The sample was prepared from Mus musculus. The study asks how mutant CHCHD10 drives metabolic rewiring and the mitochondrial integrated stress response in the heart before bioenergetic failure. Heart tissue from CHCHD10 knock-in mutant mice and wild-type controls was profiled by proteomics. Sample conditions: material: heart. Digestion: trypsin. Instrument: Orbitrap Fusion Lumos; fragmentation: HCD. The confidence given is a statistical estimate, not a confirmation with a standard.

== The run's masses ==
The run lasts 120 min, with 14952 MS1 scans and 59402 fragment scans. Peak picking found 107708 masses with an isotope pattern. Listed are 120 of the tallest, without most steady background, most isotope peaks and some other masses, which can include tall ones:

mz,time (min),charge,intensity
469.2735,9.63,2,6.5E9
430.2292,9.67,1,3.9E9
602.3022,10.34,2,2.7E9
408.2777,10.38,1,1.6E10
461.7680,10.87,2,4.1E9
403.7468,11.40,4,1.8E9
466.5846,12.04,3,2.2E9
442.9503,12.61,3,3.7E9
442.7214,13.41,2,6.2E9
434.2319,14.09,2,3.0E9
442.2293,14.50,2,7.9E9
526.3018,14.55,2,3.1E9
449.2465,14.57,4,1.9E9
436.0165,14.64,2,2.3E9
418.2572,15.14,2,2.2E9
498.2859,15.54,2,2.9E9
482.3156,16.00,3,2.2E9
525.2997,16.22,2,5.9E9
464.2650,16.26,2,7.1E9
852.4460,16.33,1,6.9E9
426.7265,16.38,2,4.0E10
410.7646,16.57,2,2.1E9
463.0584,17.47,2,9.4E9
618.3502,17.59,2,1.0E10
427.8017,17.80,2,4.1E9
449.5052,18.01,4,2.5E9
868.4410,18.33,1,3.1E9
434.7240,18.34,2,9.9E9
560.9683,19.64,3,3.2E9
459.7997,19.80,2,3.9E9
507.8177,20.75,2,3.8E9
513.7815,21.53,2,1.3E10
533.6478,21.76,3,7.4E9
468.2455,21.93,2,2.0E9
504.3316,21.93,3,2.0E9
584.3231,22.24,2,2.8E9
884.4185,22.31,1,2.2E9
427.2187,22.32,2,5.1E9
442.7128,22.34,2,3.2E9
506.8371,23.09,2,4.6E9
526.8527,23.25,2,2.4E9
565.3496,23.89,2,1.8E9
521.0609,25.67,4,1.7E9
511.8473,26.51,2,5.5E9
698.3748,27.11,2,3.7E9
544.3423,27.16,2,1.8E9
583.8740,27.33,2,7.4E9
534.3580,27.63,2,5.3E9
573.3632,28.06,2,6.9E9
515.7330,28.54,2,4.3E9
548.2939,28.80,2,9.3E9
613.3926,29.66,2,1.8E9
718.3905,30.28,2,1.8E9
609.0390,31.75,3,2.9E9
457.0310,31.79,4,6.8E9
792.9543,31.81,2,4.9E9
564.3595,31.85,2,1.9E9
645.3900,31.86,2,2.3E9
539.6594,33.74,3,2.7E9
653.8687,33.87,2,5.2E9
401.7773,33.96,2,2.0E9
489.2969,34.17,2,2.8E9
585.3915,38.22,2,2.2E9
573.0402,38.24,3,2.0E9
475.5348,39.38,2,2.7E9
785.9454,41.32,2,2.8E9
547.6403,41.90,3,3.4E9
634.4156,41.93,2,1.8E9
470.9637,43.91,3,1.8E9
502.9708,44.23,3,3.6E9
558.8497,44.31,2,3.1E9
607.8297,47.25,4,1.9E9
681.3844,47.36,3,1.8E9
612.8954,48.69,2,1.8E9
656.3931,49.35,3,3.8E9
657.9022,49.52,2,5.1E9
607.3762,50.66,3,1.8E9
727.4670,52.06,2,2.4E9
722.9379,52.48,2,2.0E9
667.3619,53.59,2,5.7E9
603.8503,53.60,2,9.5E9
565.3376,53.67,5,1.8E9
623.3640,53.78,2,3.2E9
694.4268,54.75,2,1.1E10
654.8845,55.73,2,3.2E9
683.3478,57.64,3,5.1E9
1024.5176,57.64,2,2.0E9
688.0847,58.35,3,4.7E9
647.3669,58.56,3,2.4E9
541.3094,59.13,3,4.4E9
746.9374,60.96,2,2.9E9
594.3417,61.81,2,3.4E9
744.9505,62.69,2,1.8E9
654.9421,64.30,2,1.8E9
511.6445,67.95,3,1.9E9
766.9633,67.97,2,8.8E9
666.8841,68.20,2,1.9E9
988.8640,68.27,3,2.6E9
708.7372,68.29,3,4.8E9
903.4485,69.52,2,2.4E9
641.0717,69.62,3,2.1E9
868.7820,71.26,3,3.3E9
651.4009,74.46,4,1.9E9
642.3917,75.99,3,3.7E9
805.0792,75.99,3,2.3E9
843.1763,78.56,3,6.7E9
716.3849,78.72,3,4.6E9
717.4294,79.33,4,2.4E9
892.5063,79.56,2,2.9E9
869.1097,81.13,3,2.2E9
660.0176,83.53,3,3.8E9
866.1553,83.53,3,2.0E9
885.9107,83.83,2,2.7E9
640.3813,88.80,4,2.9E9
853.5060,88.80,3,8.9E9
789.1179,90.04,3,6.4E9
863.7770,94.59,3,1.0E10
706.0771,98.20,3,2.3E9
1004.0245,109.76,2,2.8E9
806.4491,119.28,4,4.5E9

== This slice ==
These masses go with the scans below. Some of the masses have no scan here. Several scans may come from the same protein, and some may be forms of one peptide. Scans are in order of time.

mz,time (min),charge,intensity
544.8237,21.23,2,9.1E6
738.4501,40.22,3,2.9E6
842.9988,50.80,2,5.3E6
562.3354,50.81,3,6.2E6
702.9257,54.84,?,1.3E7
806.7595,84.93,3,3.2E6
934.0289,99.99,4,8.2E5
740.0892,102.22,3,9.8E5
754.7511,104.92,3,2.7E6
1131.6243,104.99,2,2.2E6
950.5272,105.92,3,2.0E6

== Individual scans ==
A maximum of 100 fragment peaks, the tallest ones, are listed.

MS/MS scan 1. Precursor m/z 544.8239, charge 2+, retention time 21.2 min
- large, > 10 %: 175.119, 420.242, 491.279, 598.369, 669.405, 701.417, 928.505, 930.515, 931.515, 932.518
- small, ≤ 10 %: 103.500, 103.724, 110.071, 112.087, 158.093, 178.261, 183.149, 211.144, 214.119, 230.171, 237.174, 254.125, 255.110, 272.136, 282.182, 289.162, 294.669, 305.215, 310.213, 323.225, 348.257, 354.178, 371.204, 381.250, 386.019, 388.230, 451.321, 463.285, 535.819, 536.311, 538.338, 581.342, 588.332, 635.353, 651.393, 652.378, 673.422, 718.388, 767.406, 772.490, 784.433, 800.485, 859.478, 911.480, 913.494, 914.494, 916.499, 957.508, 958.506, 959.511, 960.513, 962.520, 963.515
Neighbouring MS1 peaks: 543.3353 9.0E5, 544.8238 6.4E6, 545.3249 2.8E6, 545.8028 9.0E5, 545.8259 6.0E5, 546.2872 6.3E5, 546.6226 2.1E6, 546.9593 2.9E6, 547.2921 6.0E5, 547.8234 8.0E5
Best candidate: (+304.21)-DAPIVNR - 99%
Fragment ions: 669.405 is y6, 701.417 is b4, 491.279 is b2, 175.119 is y1, 420.242 is b1, 598.369 is y5, 272.136 is y2-NH3, 800.485 is b5, 673.422 is a4, 536.311 is parent-NH3²⁺, 652.378 is y6-NH3, 581.342 is y5-NH3, 535.819 is parent-H2O²⁺, 588.332 is b3, 289.162 is y2, 158.093 is y1-NH3, 371.204 is y3-NH3, 183.149 is int PI-CO, 388.230 is y3, 305.215 is whole tag, 310.213 is int PIV, 463.285 is a2, 211.144 is int PI, 112.087 is imm. R-NH3, 381.250 is int APIV, 282.182 is int API, 214.119 is int VN, 772.490 is a5

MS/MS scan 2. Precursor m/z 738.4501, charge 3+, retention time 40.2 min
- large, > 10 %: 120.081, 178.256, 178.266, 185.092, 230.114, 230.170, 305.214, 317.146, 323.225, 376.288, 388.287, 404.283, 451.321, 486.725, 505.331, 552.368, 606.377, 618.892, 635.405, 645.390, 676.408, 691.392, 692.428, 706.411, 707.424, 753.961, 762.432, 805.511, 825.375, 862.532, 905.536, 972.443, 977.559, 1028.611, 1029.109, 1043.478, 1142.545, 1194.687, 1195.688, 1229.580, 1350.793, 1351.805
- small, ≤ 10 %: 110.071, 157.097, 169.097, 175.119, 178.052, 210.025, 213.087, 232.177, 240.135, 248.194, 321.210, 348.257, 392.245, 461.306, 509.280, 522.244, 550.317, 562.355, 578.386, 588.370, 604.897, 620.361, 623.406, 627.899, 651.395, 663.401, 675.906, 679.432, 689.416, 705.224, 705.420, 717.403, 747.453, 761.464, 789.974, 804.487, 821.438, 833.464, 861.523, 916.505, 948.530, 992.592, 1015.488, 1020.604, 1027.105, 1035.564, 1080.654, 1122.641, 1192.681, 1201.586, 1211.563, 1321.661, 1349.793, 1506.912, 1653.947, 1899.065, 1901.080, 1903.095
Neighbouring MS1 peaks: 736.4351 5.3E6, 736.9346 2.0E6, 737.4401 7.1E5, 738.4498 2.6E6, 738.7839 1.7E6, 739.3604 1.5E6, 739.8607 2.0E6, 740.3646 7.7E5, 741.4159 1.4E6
Best candidate: (+304.21)-VTTTPK(+304.21)N(+0.98)GLGPSK(+304.21) - 99%
Fragment ions: 862.532 is y6, 676.408 is b7²⁺, 404.283 is b1, 707.424 is b4, 692.428 is y4, 451.321 is y1, 305.214 is whole tag, 977.559 is y7, 635.405 is y3, 753.961 is y9²⁺, 376.288 is a1, 645.390 is int PK(+304.21)N(+0.98), 606.377 is b3, 618.892 is b6²⁺, 1351.805 is b7, 905.536 is y12²⁺, 505.331 is b2, 805.511 is y5, 689.416 is b4-H2O, 588.370 is b3-H2O, 804.487 is b5, 789.974 is b10²⁺, 679.432 is a4, 1506.912 is y9, 761.464 is b9²⁺, 578.386 is a3

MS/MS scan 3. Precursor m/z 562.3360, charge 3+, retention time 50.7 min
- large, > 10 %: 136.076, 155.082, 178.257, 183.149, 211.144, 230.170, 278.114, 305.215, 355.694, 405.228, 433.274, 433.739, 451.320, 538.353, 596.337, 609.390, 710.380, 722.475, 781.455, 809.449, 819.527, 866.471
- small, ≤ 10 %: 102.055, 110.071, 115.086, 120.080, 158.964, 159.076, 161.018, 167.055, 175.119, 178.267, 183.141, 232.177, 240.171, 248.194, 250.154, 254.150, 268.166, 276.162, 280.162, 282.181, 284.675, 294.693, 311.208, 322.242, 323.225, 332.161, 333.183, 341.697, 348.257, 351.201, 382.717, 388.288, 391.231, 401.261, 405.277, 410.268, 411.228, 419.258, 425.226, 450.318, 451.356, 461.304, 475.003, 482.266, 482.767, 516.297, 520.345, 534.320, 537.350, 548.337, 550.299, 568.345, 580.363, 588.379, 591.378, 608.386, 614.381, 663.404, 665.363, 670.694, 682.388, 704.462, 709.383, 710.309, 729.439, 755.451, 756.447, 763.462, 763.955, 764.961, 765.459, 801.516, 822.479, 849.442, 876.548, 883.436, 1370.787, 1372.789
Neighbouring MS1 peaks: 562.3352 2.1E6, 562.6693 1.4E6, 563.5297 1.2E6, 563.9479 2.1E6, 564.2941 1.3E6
Best candidate: (+304.21)-QYNVGPLASK(+304.21) - 99%
Fragment ions: 538.353 is y2, 710.380 is b3, 866.471 is b5, 609.390 is y3, 451.320 is y1, 433.274 is b1, 183.149 is int PL-CO, 809.449 is b4, 596.337 is b2, 155.082 is int GP, 211.144 is int PL, 136.076 is imm. Y, 722.475 is y4, 305.215 is whole tag, 819.527 is y5, 781.455 is a4, 278.114 is int YN, 591.378 is y3-H2O, 849.442 is b5-NH3, 876.548 is y6, 682.388 is a3, 405.277 is a1, 268.166 is int GPL, 568.345 is a2, 282.181 is int PLA, 410.268 is y5²⁺, 520.345 is y2-H2O, 704.462 is y4-H2O, 801.516 is y5-H2O, 401.261 is y5-H2O²⁺, 254.150 is int VGP, 159.076 is int AS

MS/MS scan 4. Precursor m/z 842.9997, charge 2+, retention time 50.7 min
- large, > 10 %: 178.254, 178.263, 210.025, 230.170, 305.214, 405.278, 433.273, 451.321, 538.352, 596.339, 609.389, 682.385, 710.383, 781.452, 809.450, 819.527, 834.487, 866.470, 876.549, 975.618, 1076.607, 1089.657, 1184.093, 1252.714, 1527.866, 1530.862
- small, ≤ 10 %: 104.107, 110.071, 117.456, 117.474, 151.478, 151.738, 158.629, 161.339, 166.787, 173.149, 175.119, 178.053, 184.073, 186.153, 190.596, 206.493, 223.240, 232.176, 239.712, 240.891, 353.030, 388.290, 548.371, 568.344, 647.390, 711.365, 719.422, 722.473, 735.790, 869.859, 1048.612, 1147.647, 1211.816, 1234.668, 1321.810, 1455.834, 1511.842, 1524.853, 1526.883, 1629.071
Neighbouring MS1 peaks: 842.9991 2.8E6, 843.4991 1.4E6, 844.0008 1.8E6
Same neutral mass as scan 3, at another charge and at about the same time. The peaks in common include scan 3's b4, b5, y1, y2, y3, y4, y5 and y6.
Best candidate: (+304.21)-QYNVGPLASK(+304.21) - 99%
Fragment ions: 876.549 is y6, 710.383 is b3, 433.273 is b1, 809.450 is b4, 819.527 is y5, 866.470 is b5, 538.352 is y2, 609.389 is y3, 451.321 is y1, 781.452 is a4, 596.339 is b2, 305.214 is whole tag, 682.385 is a3, 405.278 is a1, 975.618 is y7, 1076.607 is b7, 1089.657 is y8, 834.487 is parent-NH3²⁺, 1252.714 is y9, 568.344 is a2, 1147.647 is b8, 1048.612 is a7, 1234.668 is b9, 722.473 is y4

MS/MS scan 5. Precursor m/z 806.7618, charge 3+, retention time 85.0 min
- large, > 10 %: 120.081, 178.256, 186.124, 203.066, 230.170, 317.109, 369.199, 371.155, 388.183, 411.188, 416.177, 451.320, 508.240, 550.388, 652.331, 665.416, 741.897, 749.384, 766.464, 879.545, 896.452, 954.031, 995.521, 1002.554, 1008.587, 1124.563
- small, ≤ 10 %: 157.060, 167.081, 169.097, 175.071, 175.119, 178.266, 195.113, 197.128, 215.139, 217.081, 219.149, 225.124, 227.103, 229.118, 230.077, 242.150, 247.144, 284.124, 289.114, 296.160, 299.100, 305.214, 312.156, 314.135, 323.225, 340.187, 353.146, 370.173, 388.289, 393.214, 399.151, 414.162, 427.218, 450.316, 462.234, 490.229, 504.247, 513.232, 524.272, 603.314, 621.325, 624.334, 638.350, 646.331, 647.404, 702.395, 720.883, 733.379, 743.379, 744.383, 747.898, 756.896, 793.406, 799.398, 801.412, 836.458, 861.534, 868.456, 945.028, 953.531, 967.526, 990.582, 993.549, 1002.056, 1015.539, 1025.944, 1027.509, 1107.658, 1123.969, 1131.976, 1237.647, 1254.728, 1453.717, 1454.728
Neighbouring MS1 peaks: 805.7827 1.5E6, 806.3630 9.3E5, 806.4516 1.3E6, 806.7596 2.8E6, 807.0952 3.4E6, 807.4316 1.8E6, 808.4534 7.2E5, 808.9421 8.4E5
Best candidate: SDNVPPPTDLQFVELTDVK(+304.21) - 99%
Fragment ions: 451.320 is y1, 317.109 is b3, 550.388 is y2, 766.464 is y4, 665.416 is y3, 388.183 is a4, 203.066 is b2, 508.240 is int PPPTD, 416.177 is b4, 954.031 is y14²⁺+i, 411.188 is int PPTD, 120.081 is imm. F, 652.331 is int PPTDLQ, 879.545 is y5, 1008.587 is y6, 305.214 is whole tag, 953.531 is y14²⁺, 289.114 is a3, 299.100 is b3-H2O, 524.272 is int PPTDL, 215.139 is int LT, 621.325 is int PPPTDL, 230.077 is int DN, 314.135 is int PTD, 993.549 is y15-NH3²⁺, 990.582 is y6-H2O, 175.071 is a2, 229.118 is int DL, 1002.056 is y15²⁺, 393.214 is int PPPT, 1107.658 is y7, 513.232 is b5, 197.128 is int VP, 219.149 is int FV-CO, 399.151 is b4-NH3, 247.144 is int FV, 427.218 is int PTDL, 242.150 is int LQ, 217.081 is int TD, 1254.728 is y8, 647.404 is y3-H2O, 296.160 is int PPT, 861.534 is y5-H2O, 195.113 is int PP, 504.247 is int DLQF

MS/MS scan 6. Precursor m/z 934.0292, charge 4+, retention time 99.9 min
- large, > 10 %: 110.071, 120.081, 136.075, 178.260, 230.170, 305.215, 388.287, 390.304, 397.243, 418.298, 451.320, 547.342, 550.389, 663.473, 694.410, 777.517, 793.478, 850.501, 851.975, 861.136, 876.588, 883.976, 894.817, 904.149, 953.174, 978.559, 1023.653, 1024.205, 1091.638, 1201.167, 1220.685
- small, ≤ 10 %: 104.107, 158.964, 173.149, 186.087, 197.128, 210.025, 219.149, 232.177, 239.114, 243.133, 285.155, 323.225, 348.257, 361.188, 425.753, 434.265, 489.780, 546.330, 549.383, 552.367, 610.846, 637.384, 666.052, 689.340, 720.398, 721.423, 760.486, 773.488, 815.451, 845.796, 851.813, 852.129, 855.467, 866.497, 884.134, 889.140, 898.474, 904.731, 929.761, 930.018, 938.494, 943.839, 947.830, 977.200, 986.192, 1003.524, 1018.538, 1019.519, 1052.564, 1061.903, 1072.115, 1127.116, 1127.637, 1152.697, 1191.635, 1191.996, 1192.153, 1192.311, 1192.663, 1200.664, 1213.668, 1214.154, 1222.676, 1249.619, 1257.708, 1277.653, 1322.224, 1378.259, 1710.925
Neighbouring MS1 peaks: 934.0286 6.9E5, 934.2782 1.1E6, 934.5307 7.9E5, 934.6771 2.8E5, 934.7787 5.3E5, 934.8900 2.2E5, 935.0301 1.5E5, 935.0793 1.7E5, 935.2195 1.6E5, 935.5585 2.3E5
Best candidate: (+304.21)-IEFVGQIELFNDK(+304.21)SNTHEFVNLVK(+304.21) - 99%
Fragment ions: 451.320 is y1, 694.410 is b3, 550.389 is y2, 777.517 is y4, 978.559 is b6, 793.478 is b4, 547.342 is b2, 904.149 is b18³⁺, 663.473 is y3, 305.215 is whole tag, 418.298 is b1, 876.588 is y5, 953.174 is b19³⁺, 1024.205 is b21³⁺, 1023.653 is y6, 850.501 is b5, 1220.685 is b8, 110.071 is imm. H, 861.136 is b17³⁺, 390.304 is a1, 120.081 is imm. F, 1091.638 is b7, 1201.167 is y15²⁺+i, 930.018 is parent-NH3⁴⁺+i, 243.133 is int IE, 1222.676 is b16²⁺, 186.087 is int GQ, 1152.697 is y7, 1213.668 is b16-H2O²⁺, 1192.663 is y15-NH3²⁺+i, 986.192 is b20³⁺, 1200.664 is y15²⁺, 1214.154 is b16-NH3²⁺, 239.114 is int TH, 760.486 is y4-NH3, 1061.903 is b22³⁺, 1378.259 is y18²⁺, 285.155 is int VGQ, 929.761 is parent-NH3⁴⁺, 1192.153 is y15-NH3²⁺, 361.188 is int FVN

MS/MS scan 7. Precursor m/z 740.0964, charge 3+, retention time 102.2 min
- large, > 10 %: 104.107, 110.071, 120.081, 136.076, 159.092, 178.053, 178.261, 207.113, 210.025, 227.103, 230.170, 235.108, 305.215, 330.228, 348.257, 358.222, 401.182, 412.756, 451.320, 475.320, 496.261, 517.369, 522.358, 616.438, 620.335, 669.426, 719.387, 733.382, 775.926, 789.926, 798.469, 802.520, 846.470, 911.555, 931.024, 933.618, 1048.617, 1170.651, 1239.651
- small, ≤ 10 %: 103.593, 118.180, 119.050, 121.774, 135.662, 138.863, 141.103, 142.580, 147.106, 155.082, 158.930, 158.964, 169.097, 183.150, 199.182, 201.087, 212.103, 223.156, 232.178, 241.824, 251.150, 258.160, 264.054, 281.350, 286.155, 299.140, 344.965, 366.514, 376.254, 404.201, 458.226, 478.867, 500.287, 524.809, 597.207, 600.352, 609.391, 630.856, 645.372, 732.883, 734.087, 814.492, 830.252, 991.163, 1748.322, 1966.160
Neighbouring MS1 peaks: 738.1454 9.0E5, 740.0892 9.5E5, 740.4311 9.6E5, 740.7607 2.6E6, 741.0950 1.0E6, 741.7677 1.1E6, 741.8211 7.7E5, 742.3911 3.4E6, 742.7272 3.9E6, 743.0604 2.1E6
Best candidate: unassigned

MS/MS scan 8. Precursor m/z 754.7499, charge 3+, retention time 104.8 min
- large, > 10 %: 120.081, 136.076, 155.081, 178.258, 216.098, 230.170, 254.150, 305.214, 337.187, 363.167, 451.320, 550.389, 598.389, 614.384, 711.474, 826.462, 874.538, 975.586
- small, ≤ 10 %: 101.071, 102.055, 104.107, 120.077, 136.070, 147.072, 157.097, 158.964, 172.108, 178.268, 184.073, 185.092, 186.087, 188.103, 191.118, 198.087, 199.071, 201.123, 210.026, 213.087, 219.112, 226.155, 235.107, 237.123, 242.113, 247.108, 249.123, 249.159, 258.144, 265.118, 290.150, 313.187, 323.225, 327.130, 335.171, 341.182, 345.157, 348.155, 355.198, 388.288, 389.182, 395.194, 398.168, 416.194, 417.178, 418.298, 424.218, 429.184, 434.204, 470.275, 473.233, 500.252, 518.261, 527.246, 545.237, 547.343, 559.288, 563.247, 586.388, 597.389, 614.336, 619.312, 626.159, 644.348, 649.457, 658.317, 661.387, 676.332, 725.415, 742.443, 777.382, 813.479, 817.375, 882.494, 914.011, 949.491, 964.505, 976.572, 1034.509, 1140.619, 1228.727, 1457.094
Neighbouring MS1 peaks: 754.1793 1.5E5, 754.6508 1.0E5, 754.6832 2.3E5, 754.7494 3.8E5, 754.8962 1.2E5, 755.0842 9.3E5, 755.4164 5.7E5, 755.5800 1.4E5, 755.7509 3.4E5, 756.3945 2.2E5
Best candidate: NTFAEITGLSPGVTYLFK(+304.21) - 99%
Fragment ions: 598.389 is y2, 451.320 is y1, 136.076 is imm. Y, 120.081 is imm. F, 711.474 is y3, 216.098 is b2, 155.081 is int PG, 254.150 is int PGV, 363.167 is b3, 975.586 is y5, 305.214 is whole tag, 874.538 is y4, 237.123 is int TY-CO, 563.247 is b5, 355.198 is int GLSP, 434.204 is b4, 676.332 is b6, 265.118 is int TY, 219.112 is int FA, 188.103 is a2, 545.237 is b5-H2O, 1228.727 is y8, 518.261 is int PGVTY, 658.317 is b6-H2O, 198.087 is b2-H2O, 817.375 is b8-NH3, 345.157 is b3-H2O, 335.171 is a3, 258.144 is int GLS, 1034.509 is b10, 777.382 is b7, 185.092 is int SP, 348.155 is int FAE, 242.113 is int SPG, 191.118 is int FA-CO, 417.178 is b4-NH3, 201.123 is int LS, 102.055 is imm. E, 416.194 is b4-H2O, 249.123 is int TF, 199.071 is b2-NH3, 341.182 is int SPGV, 157.097 is int GV, 247.108 is int TY-H2O

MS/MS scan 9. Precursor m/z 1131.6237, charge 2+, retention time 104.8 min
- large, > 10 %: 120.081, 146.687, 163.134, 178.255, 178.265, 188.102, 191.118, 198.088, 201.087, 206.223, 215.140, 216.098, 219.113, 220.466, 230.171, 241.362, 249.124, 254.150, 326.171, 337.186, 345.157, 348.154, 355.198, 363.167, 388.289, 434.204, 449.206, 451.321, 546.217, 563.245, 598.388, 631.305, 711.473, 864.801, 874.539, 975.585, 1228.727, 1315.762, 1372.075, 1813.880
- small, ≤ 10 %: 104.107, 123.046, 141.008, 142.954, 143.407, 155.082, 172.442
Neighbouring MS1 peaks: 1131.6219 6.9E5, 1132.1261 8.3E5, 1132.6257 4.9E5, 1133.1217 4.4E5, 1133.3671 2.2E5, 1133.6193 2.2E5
The same neutral mass as scan 8, in a different charge state and at about the same time. The peaks in common include scan 8's b4, b5, y1, y2, y3, y4, y5 and y8.
Best candidate: NTFAEITGLSPGVTYLFK(+304.21) - 99%
Fragment ions: 451.321 is y1, 598.388 is y2, 1228.727 is y8, 216.098 is b2, 711.473 is y3, 120.081 is imm. F, 874.539 is y4, 363.167 is b3, 975.585 is y5, 434.204 is b4, 563.245 is b5, 254.150 is int PGV, 1315.762 is y9, 219.113 is int FA, 198.088 is b2-H2O, 348.154 is int FAE, 188.102 is a2, 201.087 is int AE, 449.206 is int TFAE, 355.198 is int GLSP, 546.217 is b5-NH3, 345.157 is b3-H2O, 215.140 is int IT, 249.124 is int TF, 191.118 is int FA-CO, 155.082 is int PG

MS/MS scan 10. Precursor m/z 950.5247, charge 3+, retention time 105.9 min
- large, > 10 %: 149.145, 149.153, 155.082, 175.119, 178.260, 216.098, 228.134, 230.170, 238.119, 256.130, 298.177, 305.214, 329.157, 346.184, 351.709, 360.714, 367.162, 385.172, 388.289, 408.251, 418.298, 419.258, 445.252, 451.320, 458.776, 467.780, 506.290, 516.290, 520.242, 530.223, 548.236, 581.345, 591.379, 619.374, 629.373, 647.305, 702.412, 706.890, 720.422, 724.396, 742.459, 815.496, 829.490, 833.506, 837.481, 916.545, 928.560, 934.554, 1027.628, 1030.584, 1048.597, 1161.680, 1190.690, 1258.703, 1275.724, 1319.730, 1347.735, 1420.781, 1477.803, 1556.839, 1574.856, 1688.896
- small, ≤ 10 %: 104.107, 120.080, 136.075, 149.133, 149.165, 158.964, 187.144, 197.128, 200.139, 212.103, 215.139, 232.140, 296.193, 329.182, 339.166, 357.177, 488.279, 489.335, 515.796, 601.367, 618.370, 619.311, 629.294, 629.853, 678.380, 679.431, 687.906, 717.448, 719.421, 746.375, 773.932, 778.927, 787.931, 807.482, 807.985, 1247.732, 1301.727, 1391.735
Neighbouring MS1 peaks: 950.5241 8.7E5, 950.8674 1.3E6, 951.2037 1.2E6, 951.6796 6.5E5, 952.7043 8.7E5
Best candidate: (+304.21)-NSITLTNLNPGTEYVVSIIAVNGR - 90%
Fragment ions: 928.560 is y9, 829.490 is y8, 720.422 is b4, 1574.856 is y15, 619.374 is b3, 1275.724 is b9, 1190.690 is y11, 1027.628 is y10, 629.373 is y6, 1048.597 is b7, 833.506 is b5, 1161.680 is b8, 516.290 is y5, 934.554 is b6, 702.412 is b4-H2O, 506.290 is b2, 385.172 is int PGTE, 1319.730 is y12, 742.459 is y7, 346.184 is y3, 548.236 is int PGTEY, 238.119 is int PGT-H2O, 445.252 is y4, 256.130 is int PGT, 815.496 is b5-H2O, 1477.803 is y14, 916.545 is b6-H2O, 1420.781 is y13, 647.305 is int PGTEYV, 591.379 is a3, 419.258 is b1, 1258.703 is b9-NH3, 329.157 is y3-NH3, 305.214 is whole tag, 1556.839 is y15-H2O, 228.134 is int NL, 155.082 is int PG, 1030.584 is b7-H2O, 1688.896 is y16, 216.098 is int TN, 175.119 is y1, 215.139 is int IT, 601.367 is b3-H2O, 212.103 is int NP, 1247.732 is a9, 329.182 is int LTN, 778.927 is y15-H2O²⁺, 136.075 is imm. Y, 200.139 is int NL-CO, 187.144 is int IT-CO, 232.140 is y2, 1301.727 is y12-H2O, 787.931 is y15²⁺, 197.128 is int IT-H2O, 488.279 is b2-H2O

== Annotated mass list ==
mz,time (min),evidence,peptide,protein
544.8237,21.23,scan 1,(+304.21)-DAPIVNR,Fn1
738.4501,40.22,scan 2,(+304.21)-VTTTPK(+304.21)N(+0.98)GLGPSK(+304.21),Fn1
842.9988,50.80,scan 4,(+304.21)-QYNVGPLASK(+304.21),Fn1
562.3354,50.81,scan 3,(+304.21)-QYNVGPLASK(+304.21),Fn1
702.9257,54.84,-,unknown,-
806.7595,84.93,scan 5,SDNVPPPTDLQFVELTDVK(+304.21),Fn1
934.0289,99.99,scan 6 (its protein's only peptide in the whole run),(+304.21)-IEFVGQIELFNDK(+304.21)SNTHEFVNLVK(+304.21),Vps26a (rests on one peptide)
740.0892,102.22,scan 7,unknown,-
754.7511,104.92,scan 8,NTFAEITGLSPGVTYLFK(+304.21),Fn1
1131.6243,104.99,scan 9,NTFAEITGLSPGVTYLFK(+304.21),Fn1
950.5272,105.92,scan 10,(+304.21)-NSITLTNLNPGTEYVVSIIAVNGR,Fn1

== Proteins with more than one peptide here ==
- Scans 1, 2, 3, 4, 5, 8, 9 and 10: 6 peptides of Fibronectin (Fn1, P11276). These scans cover residues 903-921, 958-975, 1040-1049, 1162-1168, 1501-1524 and 1664-1676 of its 2477 residues.